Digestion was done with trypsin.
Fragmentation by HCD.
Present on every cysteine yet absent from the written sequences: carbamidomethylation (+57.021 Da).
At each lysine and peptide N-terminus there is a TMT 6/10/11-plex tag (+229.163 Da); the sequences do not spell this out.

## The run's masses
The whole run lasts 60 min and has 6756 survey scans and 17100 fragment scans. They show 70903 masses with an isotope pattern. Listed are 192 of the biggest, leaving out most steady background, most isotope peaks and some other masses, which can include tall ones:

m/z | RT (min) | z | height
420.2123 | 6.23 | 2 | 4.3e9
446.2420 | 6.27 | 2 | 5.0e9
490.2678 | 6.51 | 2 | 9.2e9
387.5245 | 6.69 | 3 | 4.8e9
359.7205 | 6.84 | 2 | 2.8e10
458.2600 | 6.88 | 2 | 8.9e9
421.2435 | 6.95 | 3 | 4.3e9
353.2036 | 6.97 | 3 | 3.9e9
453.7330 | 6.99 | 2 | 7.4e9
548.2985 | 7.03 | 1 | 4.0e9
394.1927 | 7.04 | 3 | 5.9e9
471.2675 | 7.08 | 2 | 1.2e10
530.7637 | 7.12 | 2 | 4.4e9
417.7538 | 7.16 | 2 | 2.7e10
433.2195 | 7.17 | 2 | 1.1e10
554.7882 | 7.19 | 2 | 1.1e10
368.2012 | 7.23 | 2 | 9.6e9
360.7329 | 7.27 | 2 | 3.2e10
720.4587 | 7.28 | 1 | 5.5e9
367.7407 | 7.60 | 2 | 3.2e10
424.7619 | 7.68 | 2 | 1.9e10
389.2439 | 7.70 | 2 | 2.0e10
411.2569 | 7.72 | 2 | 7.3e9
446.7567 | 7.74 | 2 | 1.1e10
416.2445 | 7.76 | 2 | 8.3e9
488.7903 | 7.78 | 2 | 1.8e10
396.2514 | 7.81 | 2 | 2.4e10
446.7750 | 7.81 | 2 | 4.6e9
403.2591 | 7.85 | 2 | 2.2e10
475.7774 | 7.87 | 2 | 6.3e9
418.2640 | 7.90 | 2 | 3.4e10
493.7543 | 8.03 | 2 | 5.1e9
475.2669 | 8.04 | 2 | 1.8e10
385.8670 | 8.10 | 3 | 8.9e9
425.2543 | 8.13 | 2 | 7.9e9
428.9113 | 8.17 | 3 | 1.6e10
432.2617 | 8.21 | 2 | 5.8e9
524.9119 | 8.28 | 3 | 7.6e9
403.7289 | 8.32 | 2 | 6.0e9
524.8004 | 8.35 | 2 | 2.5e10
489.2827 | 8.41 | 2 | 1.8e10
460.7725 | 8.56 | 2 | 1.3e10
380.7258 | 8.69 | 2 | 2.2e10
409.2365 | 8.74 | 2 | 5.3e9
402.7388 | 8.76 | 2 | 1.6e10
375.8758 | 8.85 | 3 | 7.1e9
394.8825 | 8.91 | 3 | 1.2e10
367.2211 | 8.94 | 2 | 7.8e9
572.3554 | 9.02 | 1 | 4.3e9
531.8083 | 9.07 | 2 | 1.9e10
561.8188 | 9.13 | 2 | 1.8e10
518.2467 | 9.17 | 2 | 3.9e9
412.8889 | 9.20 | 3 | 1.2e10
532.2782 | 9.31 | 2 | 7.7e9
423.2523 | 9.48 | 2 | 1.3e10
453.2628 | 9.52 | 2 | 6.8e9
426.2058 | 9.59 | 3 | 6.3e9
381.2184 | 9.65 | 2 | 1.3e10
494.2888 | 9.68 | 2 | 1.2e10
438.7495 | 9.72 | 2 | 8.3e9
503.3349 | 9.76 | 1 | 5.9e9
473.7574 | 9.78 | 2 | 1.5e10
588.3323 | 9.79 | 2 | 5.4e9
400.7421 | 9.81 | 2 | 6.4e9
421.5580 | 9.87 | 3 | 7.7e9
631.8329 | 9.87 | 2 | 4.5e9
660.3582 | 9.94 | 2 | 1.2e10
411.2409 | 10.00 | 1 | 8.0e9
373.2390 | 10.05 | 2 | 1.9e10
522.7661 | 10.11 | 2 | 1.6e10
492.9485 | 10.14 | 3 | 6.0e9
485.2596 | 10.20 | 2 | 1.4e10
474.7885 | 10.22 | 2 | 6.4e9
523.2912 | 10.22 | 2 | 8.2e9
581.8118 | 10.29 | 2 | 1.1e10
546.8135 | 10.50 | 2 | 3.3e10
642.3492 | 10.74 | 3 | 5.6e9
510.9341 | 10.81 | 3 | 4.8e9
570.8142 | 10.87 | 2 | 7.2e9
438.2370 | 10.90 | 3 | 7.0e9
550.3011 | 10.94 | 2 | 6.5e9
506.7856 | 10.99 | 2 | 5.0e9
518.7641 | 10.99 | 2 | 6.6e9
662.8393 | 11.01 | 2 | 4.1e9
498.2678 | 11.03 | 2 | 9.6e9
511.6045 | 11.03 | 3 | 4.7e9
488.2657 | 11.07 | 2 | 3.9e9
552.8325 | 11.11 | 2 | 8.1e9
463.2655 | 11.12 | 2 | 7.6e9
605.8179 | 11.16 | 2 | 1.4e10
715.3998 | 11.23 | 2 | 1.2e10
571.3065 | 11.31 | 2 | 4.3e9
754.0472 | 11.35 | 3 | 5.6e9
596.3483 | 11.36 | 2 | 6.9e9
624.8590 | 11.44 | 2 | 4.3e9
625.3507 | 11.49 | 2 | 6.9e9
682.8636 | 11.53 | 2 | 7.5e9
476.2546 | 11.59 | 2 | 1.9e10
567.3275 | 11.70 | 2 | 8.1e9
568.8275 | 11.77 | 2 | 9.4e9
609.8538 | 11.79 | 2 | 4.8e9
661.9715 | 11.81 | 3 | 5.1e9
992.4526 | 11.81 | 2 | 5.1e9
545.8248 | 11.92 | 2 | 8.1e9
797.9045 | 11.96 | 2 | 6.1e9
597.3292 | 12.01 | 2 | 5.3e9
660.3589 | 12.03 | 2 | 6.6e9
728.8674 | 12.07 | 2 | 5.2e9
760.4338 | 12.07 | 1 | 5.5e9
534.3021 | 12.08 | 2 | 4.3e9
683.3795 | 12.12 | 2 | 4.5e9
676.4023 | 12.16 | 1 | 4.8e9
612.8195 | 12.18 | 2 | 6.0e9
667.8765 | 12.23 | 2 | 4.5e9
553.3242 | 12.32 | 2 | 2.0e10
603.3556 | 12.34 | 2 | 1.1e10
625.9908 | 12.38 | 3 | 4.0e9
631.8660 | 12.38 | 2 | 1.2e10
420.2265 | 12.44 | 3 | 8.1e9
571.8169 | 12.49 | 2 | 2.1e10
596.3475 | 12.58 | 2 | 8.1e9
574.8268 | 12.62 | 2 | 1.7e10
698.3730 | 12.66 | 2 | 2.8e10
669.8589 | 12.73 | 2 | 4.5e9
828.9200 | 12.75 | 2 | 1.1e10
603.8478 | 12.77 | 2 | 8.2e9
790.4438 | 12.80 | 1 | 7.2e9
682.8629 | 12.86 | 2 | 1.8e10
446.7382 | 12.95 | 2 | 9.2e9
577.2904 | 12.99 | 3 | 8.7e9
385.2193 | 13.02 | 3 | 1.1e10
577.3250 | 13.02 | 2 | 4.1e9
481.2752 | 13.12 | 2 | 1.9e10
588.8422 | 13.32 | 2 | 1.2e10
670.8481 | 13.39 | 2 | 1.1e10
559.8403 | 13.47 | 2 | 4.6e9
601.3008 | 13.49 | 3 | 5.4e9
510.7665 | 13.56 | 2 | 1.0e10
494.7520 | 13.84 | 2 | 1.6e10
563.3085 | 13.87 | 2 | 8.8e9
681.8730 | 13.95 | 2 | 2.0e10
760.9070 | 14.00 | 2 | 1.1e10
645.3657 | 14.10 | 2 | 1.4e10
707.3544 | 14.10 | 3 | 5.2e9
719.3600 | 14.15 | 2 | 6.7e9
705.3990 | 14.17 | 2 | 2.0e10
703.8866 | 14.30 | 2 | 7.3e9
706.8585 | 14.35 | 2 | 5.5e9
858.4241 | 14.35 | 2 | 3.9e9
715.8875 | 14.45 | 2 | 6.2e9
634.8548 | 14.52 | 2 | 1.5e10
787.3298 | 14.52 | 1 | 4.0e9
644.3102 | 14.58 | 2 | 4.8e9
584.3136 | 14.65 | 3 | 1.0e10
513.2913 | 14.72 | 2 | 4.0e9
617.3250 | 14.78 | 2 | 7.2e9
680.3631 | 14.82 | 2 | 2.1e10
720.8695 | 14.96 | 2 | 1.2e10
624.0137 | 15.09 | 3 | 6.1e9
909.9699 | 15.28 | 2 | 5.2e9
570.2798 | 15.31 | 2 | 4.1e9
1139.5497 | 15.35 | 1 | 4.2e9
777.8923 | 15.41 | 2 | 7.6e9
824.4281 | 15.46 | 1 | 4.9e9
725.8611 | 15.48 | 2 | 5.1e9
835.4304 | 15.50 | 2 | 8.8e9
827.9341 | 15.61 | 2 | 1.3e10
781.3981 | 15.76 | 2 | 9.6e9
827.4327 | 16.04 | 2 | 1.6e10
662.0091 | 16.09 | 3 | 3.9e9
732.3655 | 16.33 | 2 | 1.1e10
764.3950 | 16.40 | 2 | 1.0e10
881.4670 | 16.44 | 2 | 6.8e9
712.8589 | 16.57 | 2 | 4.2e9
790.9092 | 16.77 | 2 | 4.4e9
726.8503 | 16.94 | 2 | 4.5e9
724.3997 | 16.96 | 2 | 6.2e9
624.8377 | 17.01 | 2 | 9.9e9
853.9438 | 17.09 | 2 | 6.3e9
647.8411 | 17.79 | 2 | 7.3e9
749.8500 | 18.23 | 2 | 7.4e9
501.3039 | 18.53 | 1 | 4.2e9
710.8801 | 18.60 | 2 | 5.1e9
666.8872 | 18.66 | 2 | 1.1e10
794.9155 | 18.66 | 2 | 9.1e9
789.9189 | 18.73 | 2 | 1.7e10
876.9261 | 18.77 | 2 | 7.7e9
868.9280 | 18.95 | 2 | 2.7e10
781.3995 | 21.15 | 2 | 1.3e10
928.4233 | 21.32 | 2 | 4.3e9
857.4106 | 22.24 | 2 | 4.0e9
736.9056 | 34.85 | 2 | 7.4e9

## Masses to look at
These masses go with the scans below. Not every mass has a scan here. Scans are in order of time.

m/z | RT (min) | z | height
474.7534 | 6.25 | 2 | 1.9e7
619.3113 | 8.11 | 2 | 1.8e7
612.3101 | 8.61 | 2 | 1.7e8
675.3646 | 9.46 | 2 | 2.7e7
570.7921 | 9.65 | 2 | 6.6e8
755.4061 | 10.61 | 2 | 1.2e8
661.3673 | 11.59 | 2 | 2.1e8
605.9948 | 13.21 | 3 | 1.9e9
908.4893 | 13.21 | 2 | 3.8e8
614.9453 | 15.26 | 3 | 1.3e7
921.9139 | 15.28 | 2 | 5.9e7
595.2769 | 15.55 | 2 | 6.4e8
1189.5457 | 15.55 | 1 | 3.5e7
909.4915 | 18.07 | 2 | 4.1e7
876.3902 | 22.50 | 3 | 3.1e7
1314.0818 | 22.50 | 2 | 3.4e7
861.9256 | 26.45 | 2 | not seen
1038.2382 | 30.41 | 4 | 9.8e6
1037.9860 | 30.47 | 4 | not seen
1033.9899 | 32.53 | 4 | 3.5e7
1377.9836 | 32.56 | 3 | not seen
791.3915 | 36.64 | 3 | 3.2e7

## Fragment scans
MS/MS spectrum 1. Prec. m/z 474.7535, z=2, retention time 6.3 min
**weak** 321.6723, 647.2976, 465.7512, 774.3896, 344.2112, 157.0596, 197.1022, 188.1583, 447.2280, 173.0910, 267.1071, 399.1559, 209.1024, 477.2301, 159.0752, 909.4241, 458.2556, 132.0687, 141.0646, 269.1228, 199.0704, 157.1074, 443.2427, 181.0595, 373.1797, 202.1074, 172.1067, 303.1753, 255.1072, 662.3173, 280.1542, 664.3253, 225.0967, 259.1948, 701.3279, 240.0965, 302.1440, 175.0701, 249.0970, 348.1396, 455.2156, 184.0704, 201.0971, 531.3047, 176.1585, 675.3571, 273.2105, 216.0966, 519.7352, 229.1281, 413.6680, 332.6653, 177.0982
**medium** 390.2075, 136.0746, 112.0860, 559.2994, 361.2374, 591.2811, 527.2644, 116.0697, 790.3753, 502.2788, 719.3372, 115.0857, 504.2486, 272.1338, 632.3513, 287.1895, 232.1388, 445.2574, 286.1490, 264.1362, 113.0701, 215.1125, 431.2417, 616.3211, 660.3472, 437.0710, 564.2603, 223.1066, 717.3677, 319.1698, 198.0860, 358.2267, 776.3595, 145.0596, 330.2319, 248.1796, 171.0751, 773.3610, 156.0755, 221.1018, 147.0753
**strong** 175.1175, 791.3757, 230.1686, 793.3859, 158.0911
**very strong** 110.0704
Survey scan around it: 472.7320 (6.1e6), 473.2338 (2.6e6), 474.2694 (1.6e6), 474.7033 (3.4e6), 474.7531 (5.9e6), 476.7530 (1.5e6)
Candidate: GASGGTGGR [confident]
Marked peaks: 112.09 imm(R-NH3), 157.11 y1-H2O, 158.09 y1-NH3, 175.12 y1, 198.09 internal-ASG-H2O, 215.11 y2-NH3, 216.10 internal-ASG, 230.17 intact tag, 232.14 y2, 259.19 a1, 272.13 y3-NH3, 287.19 b1, 330.23 a2, 358.23 b2, 373.18 y4-NH3, 390.21 y4, 445.26 b3, 447.23 y5, 465.75 prec-H2O++, 502.28 b4, 504.25 y6, 531.30 a5, 559.30 b5, 591.28 y7, 632.35 a6, 660.35 b6, 662.32 y8, 717.37 b7, 774.39 b8

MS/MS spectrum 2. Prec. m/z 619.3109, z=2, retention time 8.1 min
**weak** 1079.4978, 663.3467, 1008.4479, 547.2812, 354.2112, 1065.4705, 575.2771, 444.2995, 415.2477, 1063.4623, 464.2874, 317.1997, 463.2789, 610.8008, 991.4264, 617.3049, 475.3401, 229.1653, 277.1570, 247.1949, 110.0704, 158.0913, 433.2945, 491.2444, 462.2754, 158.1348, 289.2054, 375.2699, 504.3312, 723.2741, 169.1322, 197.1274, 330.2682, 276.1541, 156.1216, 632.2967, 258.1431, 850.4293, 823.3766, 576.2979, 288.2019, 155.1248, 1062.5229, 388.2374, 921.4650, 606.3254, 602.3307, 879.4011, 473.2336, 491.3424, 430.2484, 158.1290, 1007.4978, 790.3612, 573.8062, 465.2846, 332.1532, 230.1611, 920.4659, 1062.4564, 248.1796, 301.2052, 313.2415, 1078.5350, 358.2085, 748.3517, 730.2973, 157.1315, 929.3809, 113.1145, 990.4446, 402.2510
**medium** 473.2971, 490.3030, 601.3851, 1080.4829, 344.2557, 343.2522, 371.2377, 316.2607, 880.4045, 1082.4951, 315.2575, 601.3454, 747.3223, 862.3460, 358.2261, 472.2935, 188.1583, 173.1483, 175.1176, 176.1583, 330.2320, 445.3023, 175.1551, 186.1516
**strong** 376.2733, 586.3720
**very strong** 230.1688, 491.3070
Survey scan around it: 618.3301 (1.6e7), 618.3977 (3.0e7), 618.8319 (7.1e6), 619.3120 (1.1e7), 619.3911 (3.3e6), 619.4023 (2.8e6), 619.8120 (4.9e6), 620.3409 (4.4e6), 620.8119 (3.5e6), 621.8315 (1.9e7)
Candidate: QGCGDDK [confident]
Marked peaks: 230.17 intact tag, 330.23 a1, 358.23 b1, 376.27 y1, 415.25 b2, 547.28 a3, 575.28 b3, 606.33 y3, 610.80 prec-NH3++, 632.30 b4, 663.35 y4, 730.30 b5-NH3, 747.32 b5, 823.38 y5, 862.35 b6, 880.40 y6

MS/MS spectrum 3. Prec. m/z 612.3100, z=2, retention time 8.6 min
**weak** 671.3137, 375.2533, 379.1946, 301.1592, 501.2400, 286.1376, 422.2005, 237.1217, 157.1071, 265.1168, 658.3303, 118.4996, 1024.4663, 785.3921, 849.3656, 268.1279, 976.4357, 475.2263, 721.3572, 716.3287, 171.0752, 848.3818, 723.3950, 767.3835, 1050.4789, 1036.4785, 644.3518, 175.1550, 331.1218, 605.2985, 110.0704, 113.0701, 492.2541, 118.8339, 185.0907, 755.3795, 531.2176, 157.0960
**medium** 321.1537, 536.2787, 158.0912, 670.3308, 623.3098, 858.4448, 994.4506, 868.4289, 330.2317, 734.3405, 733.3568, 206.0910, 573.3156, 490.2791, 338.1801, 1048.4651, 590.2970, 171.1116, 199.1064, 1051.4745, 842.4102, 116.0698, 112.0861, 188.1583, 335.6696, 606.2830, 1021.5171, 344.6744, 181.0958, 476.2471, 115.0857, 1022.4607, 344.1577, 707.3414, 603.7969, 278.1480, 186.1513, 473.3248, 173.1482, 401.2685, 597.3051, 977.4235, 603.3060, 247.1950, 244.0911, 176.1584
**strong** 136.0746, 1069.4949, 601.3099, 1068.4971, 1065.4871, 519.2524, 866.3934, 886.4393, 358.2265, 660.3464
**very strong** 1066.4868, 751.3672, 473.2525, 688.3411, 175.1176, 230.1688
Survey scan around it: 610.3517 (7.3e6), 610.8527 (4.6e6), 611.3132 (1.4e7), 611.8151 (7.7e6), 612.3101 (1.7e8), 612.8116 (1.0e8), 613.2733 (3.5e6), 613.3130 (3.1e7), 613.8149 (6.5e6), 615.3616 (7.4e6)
Candidate: QDQSPTYR [confident]
Marked peaks: 112.09 imm(R-NH3), 136.07 imm(Y), 157.10 internal-SP-CO, 157.11 y1-H2O, 158.09 y1-NH3, 171.11 internal-PT-CO, 175.12 y1, 181.10 internal-PT-H2O, 185.09 internal-SP, 199.11 internal-PT, 230.17 intact tag, 237.12 internal-TY-CO, 244.09 internal-DQ, 265.12 internal-TY, 268.13 internal-SPT-H2O, 286.14 internal-SPT, 321.15 y2-NH3, 330.23 a1, 331.12 internal-DQS, 338.18 y2, 358.23 b1, 422.20 y3-NH3, 473.25 b2, 519.25 y4-NH3, 536.28 y4, 573.32 a3, 601.31 b3, 603.31 prec-H2O++, 603.80 prec-NH3++, 605.30 y5-H2O, 606.28 y5-NH3, 623.31 y5, 660.35 a4, 670.33 b4-H2O, 671.31 b4-NH3, 688.34 b4, 733.36 y6-H2O, 734.34 y6-NH3, 751.37 y6, 767.38 b5-H2O, 785.39 b5, 848.38 y7-H2O, 849.37 y7-NH3, 858.44 a6, 866.39 y7, 868.43 b6-H2O, 886.44 b6

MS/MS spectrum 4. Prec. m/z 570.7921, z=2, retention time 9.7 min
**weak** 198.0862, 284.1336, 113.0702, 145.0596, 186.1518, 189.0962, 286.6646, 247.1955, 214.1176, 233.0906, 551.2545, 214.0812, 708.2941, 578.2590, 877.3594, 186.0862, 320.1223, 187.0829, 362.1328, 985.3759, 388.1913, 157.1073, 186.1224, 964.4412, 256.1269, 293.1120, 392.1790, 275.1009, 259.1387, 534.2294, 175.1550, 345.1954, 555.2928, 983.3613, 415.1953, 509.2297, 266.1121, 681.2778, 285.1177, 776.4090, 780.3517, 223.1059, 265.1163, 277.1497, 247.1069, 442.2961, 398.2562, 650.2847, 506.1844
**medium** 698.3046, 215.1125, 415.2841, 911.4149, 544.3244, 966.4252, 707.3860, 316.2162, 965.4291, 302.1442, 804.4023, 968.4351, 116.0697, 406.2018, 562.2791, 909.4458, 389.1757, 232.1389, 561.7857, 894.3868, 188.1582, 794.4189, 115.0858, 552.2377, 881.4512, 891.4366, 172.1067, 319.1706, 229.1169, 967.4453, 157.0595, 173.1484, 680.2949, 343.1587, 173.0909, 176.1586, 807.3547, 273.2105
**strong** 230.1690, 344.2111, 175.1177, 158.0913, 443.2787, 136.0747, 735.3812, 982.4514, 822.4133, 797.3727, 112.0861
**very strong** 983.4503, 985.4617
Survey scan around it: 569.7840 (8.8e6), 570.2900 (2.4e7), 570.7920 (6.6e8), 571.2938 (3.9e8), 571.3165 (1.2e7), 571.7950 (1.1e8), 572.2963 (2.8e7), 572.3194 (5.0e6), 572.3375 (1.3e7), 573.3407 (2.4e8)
Candidate: NVEYSSGR [confident]
Marked peaks: 112.09 imm(R-NH3), 136.07 imm(Y), 145.06 internal-SG, 157.11 y1-H2O, 158.09 y1-NH3, 175.12 y1, 215.11 y2-NH3, 229.12 internal-VE, 230.17 intact tag, 232.14 y2, 265.12 internal-EY-CO, 275.10 internal-EY-H2O, 293.11 internal-EY, 302.14 y3-NH3, 316.22 a1, 319.17 y3, 344.21 b1, 388.19 y4-H2O, 389.18 y4-NH3, 392.18 internal-VEY, 406.20 y4, 415.28 a2, 443.28 b2, 544.32 a3, 551.25 y5-H2O, 552.24 y5-NH3, 555.29 b3-NH3, 561.79 prec-H2O++, 562.28 prec-NH3++, 680.29 y6-H2O, 681.28 y6-NH3, 698.30 y6, 707.39 a4, 735.38 b4, 780.35 y7-NH3, 794.42 a5, 797.37 y7, 804.40 b5-H2O, 822.41 b5, 881.45 a6, 891.44 b6-H2O, 909.45 b6

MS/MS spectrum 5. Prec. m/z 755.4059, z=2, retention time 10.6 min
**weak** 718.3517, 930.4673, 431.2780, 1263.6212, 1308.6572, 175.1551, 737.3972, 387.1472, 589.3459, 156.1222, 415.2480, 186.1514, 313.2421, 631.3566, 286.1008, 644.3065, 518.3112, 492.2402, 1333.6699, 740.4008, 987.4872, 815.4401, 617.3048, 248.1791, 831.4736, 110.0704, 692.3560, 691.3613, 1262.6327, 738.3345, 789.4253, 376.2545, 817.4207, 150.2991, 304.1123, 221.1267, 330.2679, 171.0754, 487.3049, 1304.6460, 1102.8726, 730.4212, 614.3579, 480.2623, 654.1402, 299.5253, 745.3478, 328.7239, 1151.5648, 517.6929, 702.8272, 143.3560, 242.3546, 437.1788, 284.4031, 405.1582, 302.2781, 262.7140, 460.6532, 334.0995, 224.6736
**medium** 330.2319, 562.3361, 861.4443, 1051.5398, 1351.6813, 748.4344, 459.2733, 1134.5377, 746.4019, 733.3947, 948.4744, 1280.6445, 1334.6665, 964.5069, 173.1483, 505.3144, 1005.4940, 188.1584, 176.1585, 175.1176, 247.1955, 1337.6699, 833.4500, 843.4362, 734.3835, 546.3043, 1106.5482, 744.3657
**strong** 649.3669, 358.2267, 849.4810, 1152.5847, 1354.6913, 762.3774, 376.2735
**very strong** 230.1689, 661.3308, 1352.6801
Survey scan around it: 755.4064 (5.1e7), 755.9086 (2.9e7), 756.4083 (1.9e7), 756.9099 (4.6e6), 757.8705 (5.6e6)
Candidate: QTSDTVSGEK [confident]
Marked peaks: 230.17 intact tag, 286.10 internal-TSD-H2O, 304.11 internal-TSD, 330.23 a1, 358.23 b1, 376.27 y1, 405.16 internal-TSDT, 431.28 a2, 459.27 b2, 487.30 y2-H2O, 505.31 y2, 518.31 a3, 546.30 b3, 562.34 y3, 631.36 y4-H2O, 644.31 b4-NH3, 649.37 y4, 661.33 b4, 730.42 y5-H2O, 734.38 a5, 744.37 b5-H2O, 745.35 b5-NH3, 746.40 prec-H2O++, 748.43 y5, 762.38 b5, 831.47 y6-H2O, 833.45 a6, 843.44 b6-H2O, 849.48 y6, 861.44 b6, 930.47 b7-H2O, 948.47 b7, 964.51 y7, 987.49 b8-H2O, 1005.49 b8, 1051.54 y8, 1106.55 a9, 1134.54 b9, 1152.58 y9

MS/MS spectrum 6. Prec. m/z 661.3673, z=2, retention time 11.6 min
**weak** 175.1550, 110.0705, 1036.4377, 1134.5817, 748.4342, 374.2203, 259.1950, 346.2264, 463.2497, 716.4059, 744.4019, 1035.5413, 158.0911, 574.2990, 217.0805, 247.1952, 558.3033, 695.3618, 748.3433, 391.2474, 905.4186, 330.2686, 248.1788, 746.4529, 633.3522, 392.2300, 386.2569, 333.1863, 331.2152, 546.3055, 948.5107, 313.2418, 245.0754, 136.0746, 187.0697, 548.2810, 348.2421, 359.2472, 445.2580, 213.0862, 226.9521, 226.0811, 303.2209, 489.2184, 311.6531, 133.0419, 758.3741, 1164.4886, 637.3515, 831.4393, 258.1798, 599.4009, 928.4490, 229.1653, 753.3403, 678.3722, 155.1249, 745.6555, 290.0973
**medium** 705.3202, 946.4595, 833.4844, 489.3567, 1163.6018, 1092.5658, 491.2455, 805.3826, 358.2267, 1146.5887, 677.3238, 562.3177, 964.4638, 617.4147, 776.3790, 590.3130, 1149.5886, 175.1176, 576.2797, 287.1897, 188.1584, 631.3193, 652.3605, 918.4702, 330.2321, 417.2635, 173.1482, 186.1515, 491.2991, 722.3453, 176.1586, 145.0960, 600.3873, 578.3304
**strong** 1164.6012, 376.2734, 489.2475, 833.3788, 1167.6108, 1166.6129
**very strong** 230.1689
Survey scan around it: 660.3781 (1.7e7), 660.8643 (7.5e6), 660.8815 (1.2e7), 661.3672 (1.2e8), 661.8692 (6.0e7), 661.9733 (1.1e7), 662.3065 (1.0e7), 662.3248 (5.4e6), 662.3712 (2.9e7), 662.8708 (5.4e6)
Candidate: QSEGLSDK [probable]
Marked peaks: 230.17 intact tag, 330.23 a1, 358.23 b1, 359.25 y1-NH3, 376.27 y1, 417.26 a2, 445.26 b2, 491.30 y2, 546.31 a3, 574.30 b3, 578.33 y3, 631.32 b4, 652.36 prec-H2O++, 716.41 a5, 744.40 b5, 748.43 y5, 831.44 b6, 918.47 a7, 928.45 b7-H2O, 946.46 b7
Further peaks fit a co-eluting peptide: GSDSEQLK (2+), giving 374.22 b2, 489.25 b3, 489.36 y2, 576.28 b4, 617.41 y3, 705.32 b5, 746.45 y4, 833.38 b6, 833.48 y5, 948.51 y6, 1035.54 y7

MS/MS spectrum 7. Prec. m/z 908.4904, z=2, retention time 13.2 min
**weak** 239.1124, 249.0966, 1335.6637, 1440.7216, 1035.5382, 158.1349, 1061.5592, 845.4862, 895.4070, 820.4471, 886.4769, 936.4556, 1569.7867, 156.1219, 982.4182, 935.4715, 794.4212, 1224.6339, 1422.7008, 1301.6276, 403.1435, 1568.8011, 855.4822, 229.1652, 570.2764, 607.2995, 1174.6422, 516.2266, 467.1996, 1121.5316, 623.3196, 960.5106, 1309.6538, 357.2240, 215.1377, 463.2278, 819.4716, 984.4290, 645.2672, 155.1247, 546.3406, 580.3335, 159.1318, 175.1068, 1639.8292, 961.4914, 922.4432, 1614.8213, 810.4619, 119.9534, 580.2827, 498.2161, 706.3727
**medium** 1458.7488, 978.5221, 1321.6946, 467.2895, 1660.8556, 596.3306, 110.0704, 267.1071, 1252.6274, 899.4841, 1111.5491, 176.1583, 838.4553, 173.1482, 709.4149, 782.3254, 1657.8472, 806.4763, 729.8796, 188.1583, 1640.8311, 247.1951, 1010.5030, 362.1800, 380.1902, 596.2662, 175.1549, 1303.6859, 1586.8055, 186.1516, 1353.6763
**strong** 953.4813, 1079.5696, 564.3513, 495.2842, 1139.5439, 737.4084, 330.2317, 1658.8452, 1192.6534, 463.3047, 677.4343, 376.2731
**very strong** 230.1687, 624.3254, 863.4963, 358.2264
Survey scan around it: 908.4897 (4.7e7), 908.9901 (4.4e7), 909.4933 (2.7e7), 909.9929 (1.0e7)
Candidate: QHEITDGEITSK [confident]
Marked peaks: 110.07 imm(H), 215.14 internal-IT, 230.17 intact tag, 239.11 internal-HE-CO, 249.10 internal-HE-H2O, 267.11 internal-HE, 330.23 a1, 358.23 b1, 362.18 internal-HEI-H2O, 376.27 y1, 380.19 internal-HEI, 403.14 internal-TDGE, 463.30 y2, 467.29 a2, 495.28 b2, 546.34 y3-H2O, 564.35 y3, 570.28 b8++, 596.33 a3, 607.30 b3-NH3, 624.33 b3, 677.43 y4, 709.41 a4, 729.88 y11++, 737.41 b4, 806.48 y5, 810.46 a5, 820.45 b5-H2O, 838.46 b5, 845.49 y6-H2O, 863.50 y6, 899.48 prec-H2O++, 935.47 b6-H2O, 936.46 b6-NH3, 953.48 b6, 960.51 y7-H2O, 961.49 y7-NH3, 978.52 y7, 1010.50 b7, 1061.56 y8-H2O, 1079.57 y8, 1111.55 a8, 1121.53 b8-H2O, 1139.54 b8, 1174.64 y9-H2O, 1192.65 y9, 1224.63 a9, 1252.63 b9, 1303.69 y10-H2O, 1321.69 y10, 1335.66 b10-H2O, 1353.68 b10, 1422.70 b11-H2O, 1458.75 y11

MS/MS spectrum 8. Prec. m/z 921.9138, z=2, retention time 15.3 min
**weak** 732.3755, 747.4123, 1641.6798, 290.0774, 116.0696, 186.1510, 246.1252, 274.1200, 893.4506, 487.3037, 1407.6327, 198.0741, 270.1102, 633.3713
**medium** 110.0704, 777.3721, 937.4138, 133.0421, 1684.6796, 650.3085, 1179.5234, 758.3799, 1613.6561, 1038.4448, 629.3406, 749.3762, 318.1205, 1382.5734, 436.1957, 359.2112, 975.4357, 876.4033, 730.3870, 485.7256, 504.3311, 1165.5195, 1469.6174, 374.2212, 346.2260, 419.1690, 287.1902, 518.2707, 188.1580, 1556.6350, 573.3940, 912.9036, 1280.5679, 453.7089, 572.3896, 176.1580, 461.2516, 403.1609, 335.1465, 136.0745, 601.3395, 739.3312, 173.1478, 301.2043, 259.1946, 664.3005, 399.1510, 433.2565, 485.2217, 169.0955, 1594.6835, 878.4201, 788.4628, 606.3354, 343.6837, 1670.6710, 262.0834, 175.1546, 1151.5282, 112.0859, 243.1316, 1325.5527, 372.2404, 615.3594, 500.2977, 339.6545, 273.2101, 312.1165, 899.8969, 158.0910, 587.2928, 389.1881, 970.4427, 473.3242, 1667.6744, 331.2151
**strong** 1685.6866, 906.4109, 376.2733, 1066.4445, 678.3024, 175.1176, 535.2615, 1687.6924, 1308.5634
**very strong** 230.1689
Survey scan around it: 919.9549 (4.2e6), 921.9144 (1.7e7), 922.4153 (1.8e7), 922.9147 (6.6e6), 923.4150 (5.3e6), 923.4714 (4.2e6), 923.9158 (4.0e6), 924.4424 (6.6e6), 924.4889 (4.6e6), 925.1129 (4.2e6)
Candidate: GSSGCVECLEVTCR [confident]
Marked peaks: 112.09 imm(R-NH3), 133.04 imm(C(cam)), 158.09 y1-NH3, 175.12 y1, 230.17 intact tag, 259.19 a1, 287.19 b1, 318.12 y2-NH3, 335.15 y2, 346.23 a2, 374.22 b2, 403.16 internal-ECL, 419.17 y3-NH3, 433.26 a3, 436.20 y3, 461.25 b3, 518.27 b4, 535.26 y4, 650.31 a5, 664.30 y5, 678.30 b5, 749.38 a6, 777.37 b6, 878.42 a7, 906.41 b7, 912.90 prec-H2O++, 937.41 y7, 1038.44 a8, 1066.44 b8, 1151.53 a9, 1165.52 y9, 1179.52 b9, 1280.57 a10, 1308.56 b10, 1325.55 y10, 1382.57 y11, 1407.63 b11, 1469.62 y12, 1556.64 y13

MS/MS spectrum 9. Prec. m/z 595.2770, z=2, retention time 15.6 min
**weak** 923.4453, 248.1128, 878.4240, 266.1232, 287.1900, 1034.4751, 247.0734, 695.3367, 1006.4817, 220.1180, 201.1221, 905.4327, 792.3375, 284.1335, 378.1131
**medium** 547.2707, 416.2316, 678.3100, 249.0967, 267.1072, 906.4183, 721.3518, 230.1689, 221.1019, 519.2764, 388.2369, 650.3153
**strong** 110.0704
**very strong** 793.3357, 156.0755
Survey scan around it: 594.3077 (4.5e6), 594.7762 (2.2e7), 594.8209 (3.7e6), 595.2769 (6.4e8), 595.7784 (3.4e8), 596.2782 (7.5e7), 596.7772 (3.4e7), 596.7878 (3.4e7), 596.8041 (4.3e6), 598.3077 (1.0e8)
Candidate: GEMMDLQH [confident]
Marked peaks: 110.07 imm(H), 156.08 y1, 230.17 intact tag, 247.07 internal-MD, 248.11 y4-NH3++, 266.12 y2-H2O, 267.11 y2-NH3, 284.13 y2, 287.19 b1, 378.11 internal-MMD, 388.24 a2, 416.23 b2, 519.28 a3, 547.27 b3, 650.32 a4, 678.31 b4, 793.34 b5, 878.42 a6, 906.42 b6, 1006.48 a7, 1034.48 b7

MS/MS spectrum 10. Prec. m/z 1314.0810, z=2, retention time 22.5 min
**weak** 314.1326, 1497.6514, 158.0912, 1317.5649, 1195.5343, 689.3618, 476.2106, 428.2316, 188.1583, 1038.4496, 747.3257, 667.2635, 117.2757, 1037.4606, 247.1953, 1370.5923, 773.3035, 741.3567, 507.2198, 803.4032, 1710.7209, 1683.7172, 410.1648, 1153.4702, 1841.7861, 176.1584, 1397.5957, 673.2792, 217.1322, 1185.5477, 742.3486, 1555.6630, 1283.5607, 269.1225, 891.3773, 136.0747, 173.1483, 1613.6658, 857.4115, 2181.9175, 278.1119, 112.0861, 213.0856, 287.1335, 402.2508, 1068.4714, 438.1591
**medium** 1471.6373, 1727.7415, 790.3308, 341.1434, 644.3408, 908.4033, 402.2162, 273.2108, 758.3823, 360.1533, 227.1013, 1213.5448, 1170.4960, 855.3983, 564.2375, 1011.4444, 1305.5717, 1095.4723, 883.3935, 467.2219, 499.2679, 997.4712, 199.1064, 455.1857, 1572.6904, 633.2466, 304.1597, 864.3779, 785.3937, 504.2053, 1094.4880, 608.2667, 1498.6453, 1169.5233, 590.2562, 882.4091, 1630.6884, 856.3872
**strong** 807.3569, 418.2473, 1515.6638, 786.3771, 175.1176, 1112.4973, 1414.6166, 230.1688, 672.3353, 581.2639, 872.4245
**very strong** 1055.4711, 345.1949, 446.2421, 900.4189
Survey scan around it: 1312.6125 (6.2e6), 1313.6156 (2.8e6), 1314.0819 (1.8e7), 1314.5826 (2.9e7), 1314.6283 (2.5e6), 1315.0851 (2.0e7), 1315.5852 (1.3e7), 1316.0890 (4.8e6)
Candidate: DTPENNPDTPFDFTPENYER [confident]
Marked peaks: 112.09 imm(R-NH3), 136.07 imm(Y), 158.09 y1-NH3, 175.12 y1, 199.11 internal-TP, 213.09 internal-PD, 227.10 internal-PE, 230.17 intact tag, 278.11 internal-NY, 287.13 y2-NH3, 304.16 y2, 314.13 internal-PDT, 341.14 internal-PEN, 345.19 b1, 360.15 internal-PFD, 410.16 internal-FDF, 418.25 a2, 428.23 b2-H2O, 446.24 b2, 455.19 internal-PENN, 467.22 y3, 504.21 internal-PENY, 507.22 internal-PFDF, 564.24 y4-NH3, 581.26 y4, 608.27 internal-PFDFT, 633.25 internal-PENYE, 644.34 a4, 667.26 internal-PENNPD, 672.34 b4, 673.28 internal-PDTPFD, 758.38 a5, 786.38 b5, 790.33 y6-NH3, 807.36 y6, 864.38 y14++, 872.42 a6, 882.41 b6-H2O, 883.39 b6-NH3, 891.38 y7-NH3, 900.42 b6, 908.40 y7, 997.47 b7, 1037.46 y8-H2O, 1038.45 y8-NH3, 1055.47 y8, 1094.49 b8-H2O, 1095.47 b8-NH3, 1112.50 b8, 1153.47 y9-NH3, 1170.50 y9, 1185.55 a9, 1195.53 b9-H2O, 1213.54 b9, 1305.57 prec-NH3++, 1317.56 y10, 1397.60 y11-NH3, 1414.62 y11, 1497.65 y12-H2O, 1498.65 y12-NH3, 1515.66 y12, 1555.66 b12-NH3, 1572.69 b12, 1613.67 y13-NH3, 1630.69 y13, 1710.72 y14-NH3, 1727.74 y14, 1841.79 y15, 2181.92 y18

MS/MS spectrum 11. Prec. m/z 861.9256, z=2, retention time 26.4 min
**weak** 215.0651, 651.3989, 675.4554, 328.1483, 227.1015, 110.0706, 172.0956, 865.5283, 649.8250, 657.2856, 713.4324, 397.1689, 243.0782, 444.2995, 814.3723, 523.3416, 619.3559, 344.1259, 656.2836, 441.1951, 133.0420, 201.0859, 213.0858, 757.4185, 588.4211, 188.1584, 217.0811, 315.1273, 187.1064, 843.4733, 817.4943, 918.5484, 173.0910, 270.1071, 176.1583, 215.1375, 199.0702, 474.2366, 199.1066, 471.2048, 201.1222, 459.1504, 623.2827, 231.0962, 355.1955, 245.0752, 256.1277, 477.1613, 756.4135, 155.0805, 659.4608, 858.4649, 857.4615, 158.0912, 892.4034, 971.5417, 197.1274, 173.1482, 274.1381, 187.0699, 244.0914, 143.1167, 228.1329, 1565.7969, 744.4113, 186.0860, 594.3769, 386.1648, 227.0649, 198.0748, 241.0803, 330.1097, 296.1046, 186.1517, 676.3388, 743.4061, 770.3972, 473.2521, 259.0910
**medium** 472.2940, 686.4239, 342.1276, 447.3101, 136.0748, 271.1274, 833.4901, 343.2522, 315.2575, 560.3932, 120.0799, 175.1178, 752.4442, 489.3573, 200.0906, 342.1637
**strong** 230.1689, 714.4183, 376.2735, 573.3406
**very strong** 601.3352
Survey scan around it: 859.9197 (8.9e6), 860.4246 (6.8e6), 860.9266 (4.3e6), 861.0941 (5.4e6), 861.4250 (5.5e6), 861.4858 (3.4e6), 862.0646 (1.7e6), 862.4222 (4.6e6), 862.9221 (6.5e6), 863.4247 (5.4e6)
Candidate: unassigned

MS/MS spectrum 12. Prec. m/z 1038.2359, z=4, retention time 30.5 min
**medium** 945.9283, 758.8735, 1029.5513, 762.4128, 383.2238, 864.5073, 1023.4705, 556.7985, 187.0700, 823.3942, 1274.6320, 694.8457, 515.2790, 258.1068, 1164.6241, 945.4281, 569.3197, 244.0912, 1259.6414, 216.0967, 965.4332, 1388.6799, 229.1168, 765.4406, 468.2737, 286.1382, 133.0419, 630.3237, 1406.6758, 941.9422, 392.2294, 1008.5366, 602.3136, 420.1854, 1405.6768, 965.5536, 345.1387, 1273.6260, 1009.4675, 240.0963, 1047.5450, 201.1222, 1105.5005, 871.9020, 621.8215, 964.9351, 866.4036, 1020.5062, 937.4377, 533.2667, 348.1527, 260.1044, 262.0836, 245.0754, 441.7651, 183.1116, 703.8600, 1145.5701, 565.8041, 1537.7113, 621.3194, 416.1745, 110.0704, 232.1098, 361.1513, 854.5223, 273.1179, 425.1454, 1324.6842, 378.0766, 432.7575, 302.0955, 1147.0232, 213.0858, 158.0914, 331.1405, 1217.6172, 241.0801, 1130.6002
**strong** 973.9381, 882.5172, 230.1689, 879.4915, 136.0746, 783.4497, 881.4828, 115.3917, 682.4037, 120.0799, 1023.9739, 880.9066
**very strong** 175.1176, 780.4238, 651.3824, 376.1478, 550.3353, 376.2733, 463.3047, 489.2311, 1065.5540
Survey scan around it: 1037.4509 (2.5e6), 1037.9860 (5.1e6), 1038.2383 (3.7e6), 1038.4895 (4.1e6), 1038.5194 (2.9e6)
Candidate: THTLTVM(ox)TEEQEDEGVYTCVATN(deam)EVGEVETSSK at M+1 [possible]; THTLTVM(ox)TEEQEDEGVYTCVATNEVGEVETSSK at M+2 [unlikely]
A deamidated peptide is hard to tell from a heavier isotope of the unmodified one.
Marked peaks under the best match: 110.07 imm(H), 133.04 imm(C(cam)), 136.07 imm(Y), 183.11 internal-TV-H2O, 187.07 internal-EG, 201.12 internal-TV, 229.12 internal-EV, 230.17 intact tag, 232.11 internal-CV-CO, 240.10 internal-EQ-H2O, 245.08 internal-ED, 258.11 internal-EQ, 260.10 internal-CV, 262.08 internal-TC, 286.14 internal-EGV, 302.10 internal-DEG, 331.14 internal-CVA, 361.15 internal-TCV, 376.27 y1, 383.22 b5-H2O++, 392.23 b5++, 425.15 internal-YTC, 432.76 b6-H2O++, 441.77 b6++, 463.30 y2, 468.27 b2, 515.28 b7++, 550.34 y3, 556.80 b8-H2O++, 565.80 b8++, 569.32 b3, 621.32 b9-H2O++, 621.82 b9-H2O++ 13C, 630.32 b9++, 651.38 y4, 682.40 b4, 694.85 b10++, 758.87 b11++, 762.41 y5-H2O, 765.44 b5-H2O, 780.42 y5, 783.45 b5, 823.39 b12++, 854.52 a6, 864.51 b6-H2O, 871.90 b13-H2O++, 879.49 y6, 880.91 b13++, 882.52 b6, 945.43 b14++, 945.93 b14++ 13C, 964.94 b15-H2O++, 965.43 b15-NH3++, 965.55 b7-CH4SO, 973.94 b15++, 1008.54 y7, 1023.47 b16++, 1023.97 b16++ 13C, 1029.55 b7, 1047.55 y8-H2O, 1065.55 y8, 1130.60 b8, 1147.02 b18-NH3++, 1164.62 y9, 1259.64 b9, 1324.68 b10-CH4SO, 1388.68 b10

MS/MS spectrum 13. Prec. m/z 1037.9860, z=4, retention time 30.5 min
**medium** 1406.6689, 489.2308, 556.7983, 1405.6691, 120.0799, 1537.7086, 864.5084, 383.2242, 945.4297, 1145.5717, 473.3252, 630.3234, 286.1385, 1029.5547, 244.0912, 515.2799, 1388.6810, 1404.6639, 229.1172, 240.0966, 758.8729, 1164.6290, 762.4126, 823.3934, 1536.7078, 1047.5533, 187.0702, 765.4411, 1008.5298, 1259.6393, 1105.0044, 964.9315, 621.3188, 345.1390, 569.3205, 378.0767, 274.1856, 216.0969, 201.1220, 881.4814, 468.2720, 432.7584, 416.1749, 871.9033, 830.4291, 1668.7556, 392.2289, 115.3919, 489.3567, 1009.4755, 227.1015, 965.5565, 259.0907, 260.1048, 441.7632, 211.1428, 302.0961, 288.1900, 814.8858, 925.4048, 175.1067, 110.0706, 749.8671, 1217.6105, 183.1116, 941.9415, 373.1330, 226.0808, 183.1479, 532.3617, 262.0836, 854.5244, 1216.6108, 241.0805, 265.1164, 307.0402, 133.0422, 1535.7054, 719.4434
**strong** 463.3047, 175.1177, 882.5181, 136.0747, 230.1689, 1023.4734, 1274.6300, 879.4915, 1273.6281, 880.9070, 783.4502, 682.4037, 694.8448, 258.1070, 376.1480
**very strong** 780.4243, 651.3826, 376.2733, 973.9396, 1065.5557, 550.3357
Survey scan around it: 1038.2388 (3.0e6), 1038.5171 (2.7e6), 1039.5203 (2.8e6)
Candidate: THTLTVM(ox)TEEQEDEGVYTCVATNEVGEVETSSK at M+1 [likely]; THTLTVM(ox)TEEQEDEGVYTCVATN(deam)EVGEVETSSK [unlikely]
A deamidated peptide is hard to tell from a heavier isotope of the unmodified one.
Marked peaks under the best match: 110.07 imm(H), 133.04 imm(C(cam)), 136.07 imm(Y), 183.11 internal-TV-H2O, 187.07 internal-EG, 201.12 internal-TV, 216.10 internal-TN, 226.08 internal-NE-H2O, 229.12 internal-EV, 230.17 intact tag, 240.10 internal-EQ-H2O, 241.08 internal-EE-H2O, 244.09 internal-NE, 258.11 internal-EQ, 259.09 internal-EE, 260.10 internal-CV, 262.08 internal-TC, 265.12 internal-YT, 286.14 internal-EGV, 302.10 internal-DEG, 345.14 internal-TNE, 373.13 internal-QED, 376.27 y1, 383.22 b5-H2O++, 392.23 b5++, 416.17 internal-ATNE, 432.76 b6-H2O++, 441.76 b6++, 463.30 y2, 468.27 b2, 515.28 b7++, 550.34 y3, 556.80 b8-H2O++, 569.32 b3, 621.32 b9-H2O++, 630.32 b9++, 651.38 y4, 682.40 b4, 694.84 b10++, 749.87 b11-H2O++, 758.87 b11++, 762.41 y5-H2O, 765.44 b5-H2O, 780.42 y5, 783.45 b5, 814.89 b12-NH3++, 823.39 b12++, 854.52 a6, 864.51 b6-H2O, 871.90 b13-H2O++, 879.49 y6, 880.91 b13++, 882.52 b6, 945.43 b14++, 964.93 b15-H2O++, 965.56 b7-CH4SO, 973.94 b15++, 1008.53 y7, 1023.47 b16++, 1029.55 b7, 1047.55 y8-H2O, 1065.56 y8, 1105.00 b17++, 1164.63 y9, 1259.64 b9, 1388.68 b10

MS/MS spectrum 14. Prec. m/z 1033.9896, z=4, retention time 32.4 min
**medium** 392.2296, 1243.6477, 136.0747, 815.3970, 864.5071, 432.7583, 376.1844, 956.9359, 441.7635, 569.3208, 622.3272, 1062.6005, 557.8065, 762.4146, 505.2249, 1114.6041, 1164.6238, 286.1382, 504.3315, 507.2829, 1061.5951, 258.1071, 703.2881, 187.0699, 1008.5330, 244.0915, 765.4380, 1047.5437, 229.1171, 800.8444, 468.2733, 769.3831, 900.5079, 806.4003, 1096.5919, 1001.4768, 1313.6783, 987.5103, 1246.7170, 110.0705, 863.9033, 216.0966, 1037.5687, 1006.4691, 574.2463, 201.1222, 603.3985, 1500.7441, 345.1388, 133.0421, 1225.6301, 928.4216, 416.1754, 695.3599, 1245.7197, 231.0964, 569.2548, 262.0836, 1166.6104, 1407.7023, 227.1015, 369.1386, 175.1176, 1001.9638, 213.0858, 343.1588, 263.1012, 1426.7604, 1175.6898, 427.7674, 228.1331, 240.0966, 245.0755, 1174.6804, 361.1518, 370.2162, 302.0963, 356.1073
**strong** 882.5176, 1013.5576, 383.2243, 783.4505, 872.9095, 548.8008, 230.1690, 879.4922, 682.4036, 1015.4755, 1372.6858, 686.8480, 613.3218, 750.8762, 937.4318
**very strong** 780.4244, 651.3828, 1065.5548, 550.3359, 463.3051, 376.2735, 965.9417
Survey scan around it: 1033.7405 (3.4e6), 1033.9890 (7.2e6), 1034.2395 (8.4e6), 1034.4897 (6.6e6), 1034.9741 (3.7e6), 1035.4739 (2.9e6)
Candidate: THTLTVMTEEQEDEGVYTCVATNEVGEVETSSK at M+1 [confident]
Marked peaks: 110.07 imm(H), 133.04 imm(C(cam)), 136.07 imm(Y), 187.07 internal-EG, 201.12 internal-TV, 213.09 internal-TE-H2O, 216.10 internal-TN, 229.12 internal-EV, 230.17 intact tag, 231.10 internal-TE, 240.10 internal-EQ-H2O, 244.09 internal-NE, 245.08 internal-ED, 258.11 internal-EQ, 262.08 internal-TC, 286.14 internal-EGV, 302.10 internal-DEG, 343.16 internal-NEV, 345.14 internal-TNE, 361.15 internal-TCV, 376.27 y1, 383.22 b5-H2O++, 392.23 b5++, 416.18 internal-ATNE, 432.76 b6-H2O++, 441.76 b6++, 463.31 y2, 468.27 b2, 507.28 b7++, 548.80 b8-H2O++, 550.34 y3, 557.81 b8++, 569.32 b3, 613.32 b9-H2O++, 622.33 b9++, 651.38 y4, 682.40 b4, 686.85 b10++, 750.88 b11++, 762.41 y5-H2O, 765.44 b5-H2O, 780.42 y5, 783.45 b5, 815.40 b12++, 863.90 b13-H2O++, 864.51 b6-H2O, 872.91 b13++, 879.49 y6, 882.52 b6, 928.42 b14-H2O++, 937.43 b14++, 956.94 b15-H2O++, 965.94 b15++, 1006.47 b16-H2O++, 1008.53 y7, 1013.56 b7, 1015.48 b16++, 1047.54 y8-H2O, 1065.55 y8, 1096.59 b8-H2O, 1114.60 b8, 1164.62 y9, 1225.63 b9-H2O, 1243.65 b9, 1372.69 b10, 1407.70 y11, 1500.74 b11

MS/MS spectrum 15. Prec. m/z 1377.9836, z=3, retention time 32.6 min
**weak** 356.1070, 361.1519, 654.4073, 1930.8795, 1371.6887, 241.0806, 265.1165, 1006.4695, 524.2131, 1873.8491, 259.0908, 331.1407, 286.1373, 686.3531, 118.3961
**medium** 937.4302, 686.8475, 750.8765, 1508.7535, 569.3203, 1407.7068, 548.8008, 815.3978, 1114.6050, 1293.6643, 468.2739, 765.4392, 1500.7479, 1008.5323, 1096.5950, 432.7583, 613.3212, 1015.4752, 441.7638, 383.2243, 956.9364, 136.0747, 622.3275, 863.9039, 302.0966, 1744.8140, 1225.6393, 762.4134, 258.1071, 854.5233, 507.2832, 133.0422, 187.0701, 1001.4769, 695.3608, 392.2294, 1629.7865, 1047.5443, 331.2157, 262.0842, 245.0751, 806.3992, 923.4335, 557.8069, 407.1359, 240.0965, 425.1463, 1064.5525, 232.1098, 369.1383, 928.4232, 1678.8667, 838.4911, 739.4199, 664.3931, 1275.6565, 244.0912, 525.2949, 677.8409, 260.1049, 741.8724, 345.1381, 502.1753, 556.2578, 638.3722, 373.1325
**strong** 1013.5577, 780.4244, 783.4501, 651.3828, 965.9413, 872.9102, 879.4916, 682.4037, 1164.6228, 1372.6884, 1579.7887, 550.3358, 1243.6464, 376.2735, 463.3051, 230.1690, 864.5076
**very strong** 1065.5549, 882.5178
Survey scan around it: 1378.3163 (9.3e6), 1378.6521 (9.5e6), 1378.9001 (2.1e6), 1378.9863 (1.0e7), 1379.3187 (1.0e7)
Candidate: THTLTVMTEEQEDEGVYTCVATNEVGEVETSSK [confident]
Marked peaks: 133.04 imm(C(cam)), 136.07 imm(Y), 187.07 internal-EG, 230.17 intact tag, 232.11 internal-CV-CO, 240.10 internal-EQ-H2O, 241.08 internal-EE-H2O, 244.09 internal-NE, 245.08 internal-ED, 258.11 internal-EQ, 259.09 internal-EE, 260.10 internal-CV, 262.08 internal-TC, 265.12 internal-YT, 286.14 internal-EGV, 302.10 internal-DEG, 331.14 internal-CVA, 331.22 b1, 345.14 internal-TNE, 361.15 internal-TCV, 373.13 internal-QED, 376.27 y1, 383.22 b5-H2O++, 392.23 b5++, 407.14 internal-YTC-H2O, 425.15 internal-YTC, 432.76 b6-H2O++, 441.76 b6++, 463.31 y2, 468.27 b2, 502.18 internal-EQED, 507.28 b7++, 524.21 internal-VYTC, 548.80 b8-H2O++, 550.34 y3, 557.81 b8++, 569.32 b3, 613.32 b9-H2O++, 622.33 b9++, 651.38 y4, 654.41 a4, 664.39 b4-H2O, 677.84 b10-H2O++, 682.40 b4, 686.85 b10++, 741.87 b11-H2O++, 750.88 b11++, 762.41 y5-H2O, 765.44 b5-H2O, 780.42 y5, 783.45 b5, 806.40 b12-H2O++, 815.40 b12++, 854.52 a6, 863.90 b13-H2O++, 864.51 b6-H2O, 872.91 b13++, 879.49 y6, 882.52 b6, 928.42 b14-H2O++, 937.43 b14++, 956.94 b15-H2O++, 965.94 b15++, 1006.47 b16-H2O++, 1008.53 y7, 1013.56 b7, 1015.48 b16++, 1047.54 y8-H2O, 1065.55 y8, 1096.60 b8-H2O, 1114.61 b8, 1164.62 y9, 1225.64 b9-H2O, 1243.65 b9, 1275.66 y10-H2O, 1293.66 y10, 1372.69 b10, 1407.71 y11, 1500.75 b11, 1508.75 y12, 1579.79 y13, 1629.79 b12, 1678.87 y14, 1744.81 b13, 1873.85 b14, 1930.88 b15

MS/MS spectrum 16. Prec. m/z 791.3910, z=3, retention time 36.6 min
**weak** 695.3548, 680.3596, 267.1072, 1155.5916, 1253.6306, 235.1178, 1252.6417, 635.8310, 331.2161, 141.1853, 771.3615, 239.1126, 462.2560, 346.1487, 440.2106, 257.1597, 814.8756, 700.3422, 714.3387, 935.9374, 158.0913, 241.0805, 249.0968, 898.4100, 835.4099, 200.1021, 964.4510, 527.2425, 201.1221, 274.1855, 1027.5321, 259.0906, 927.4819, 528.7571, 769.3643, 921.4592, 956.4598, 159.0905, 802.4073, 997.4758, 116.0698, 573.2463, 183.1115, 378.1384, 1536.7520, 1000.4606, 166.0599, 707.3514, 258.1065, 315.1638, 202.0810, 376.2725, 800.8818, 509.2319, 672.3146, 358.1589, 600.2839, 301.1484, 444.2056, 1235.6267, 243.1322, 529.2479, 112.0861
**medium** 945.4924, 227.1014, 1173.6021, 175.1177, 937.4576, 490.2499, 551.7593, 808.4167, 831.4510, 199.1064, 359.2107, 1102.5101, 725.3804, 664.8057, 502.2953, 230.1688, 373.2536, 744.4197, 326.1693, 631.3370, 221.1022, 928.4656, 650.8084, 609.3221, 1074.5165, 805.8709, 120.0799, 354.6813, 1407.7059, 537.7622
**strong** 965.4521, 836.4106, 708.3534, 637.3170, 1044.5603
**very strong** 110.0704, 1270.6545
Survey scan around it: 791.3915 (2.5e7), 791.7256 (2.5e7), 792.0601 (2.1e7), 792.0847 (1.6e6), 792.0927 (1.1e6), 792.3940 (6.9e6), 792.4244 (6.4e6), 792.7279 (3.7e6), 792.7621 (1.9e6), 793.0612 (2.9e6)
Candidate: EMFAQEHPEVNSLEEVVR [confident]
Marked peaks: 110.07 imm(H), 112.09 imm(R-NH3), 120.08 imm(F), 158.09 y1-NH3, 175.12 y1, 183.11 internal-SL-H2O, 199.11 internal-PE-CO, 200.10 internal-AQ, 201.12 internal-SL, 202.08 internal-NS, 227.10 internal-PE, 230.17 intact tag, 235.12 internal-HP, 239.11 internal-EH-CO, 241.08 internal-EE-H2O, 243.13 internal-LE, 249.10 internal-EH-H2O, 257.16 y2-NH3, 258.11 internal-QE, 259.09 internal-EE, 267.11 internal-EH, 274.19 y2, 301.15 internal-VNS, 315.16 internal-NSL, 326.17 internal-PEV, 331.22 a1, 358.16 internal-EEV, 359.21 b1, 373.25 y3, 440.21 internal-PEVN, 444.21 internal-NSLE, 462.26 a2, 490.25 b2, 502.30 y4, 527.24 internal-PEVNS, 551.76 b7++, 600.28 b8++, 609.32 a3, 631.34 y5, 635.83 y11++, 637.32 b3, 664.81 b9++, 680.36 a4, 695.35 y12-H2O++, 708.35 b4, 714.34 b10++, 744.42 y6, 771.36 b11++, 805.87 b12-H2O++, 808.42 a5, 814.88 b12++, 831.45 y7, 836.41 b5, 927.48 y8-H2O, 928.47 y8-NH3, 935.94 b14++, 937.46 a6, 945.49 y8, 965.45 b6, 1000.46 b15++, 1027.53 y9-NH3, 1044.56 y9, 1074.52 a7, 1102.51 b7, 1155.59 y10-H2O, 1173.60 y10, 1252.64 y11-H2O, 1253.63 y11-NH3, 1270.65 y11, 1407.71 y12, 1536.75 y13

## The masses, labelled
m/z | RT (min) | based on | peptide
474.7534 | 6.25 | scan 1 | GASGGTGGR
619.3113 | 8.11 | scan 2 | QGCGDDK
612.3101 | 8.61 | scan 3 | QDQSPTYR
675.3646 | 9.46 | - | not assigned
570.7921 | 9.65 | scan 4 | NVEYSSGR
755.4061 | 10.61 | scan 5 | QTSDTVSGEK
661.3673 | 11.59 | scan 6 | QSEGLSDK
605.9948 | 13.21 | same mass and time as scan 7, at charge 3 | QHEITDGEITSK
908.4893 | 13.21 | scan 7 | QHEITDGEITSK
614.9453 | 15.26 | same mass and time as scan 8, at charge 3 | GSSGCVECLEVTCR
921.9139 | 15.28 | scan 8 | GSSGCVECLEVTCR
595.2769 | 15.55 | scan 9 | GEMMDLQH
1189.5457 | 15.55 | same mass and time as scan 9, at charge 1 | GEMMDLQH
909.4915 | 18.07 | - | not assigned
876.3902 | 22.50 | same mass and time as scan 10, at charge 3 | DTPENNPDTPFDFTPENYER
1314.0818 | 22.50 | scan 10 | DTPENNPDTPFDFTPENYER
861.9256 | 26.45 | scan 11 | not assigned
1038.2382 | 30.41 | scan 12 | THTLTVM(ox)TEEQEDEGVYTCVATN(deam)EVGEVETSSK at M+1 (uncertain)
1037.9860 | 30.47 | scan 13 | THTLTVM(ox)TEEQEDEGVYTCVATNEVGEVETSSK at M+1 (uncertain)
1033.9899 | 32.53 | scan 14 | THTLTVMTEEQEDEGVYTCVATNEVGEVETSSK at M+1
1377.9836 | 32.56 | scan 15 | THTLTVMTEEQEDEGVYTCVATNEVGEVETSSK
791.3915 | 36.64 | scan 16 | EMFAQEHPEVNSLEEVVR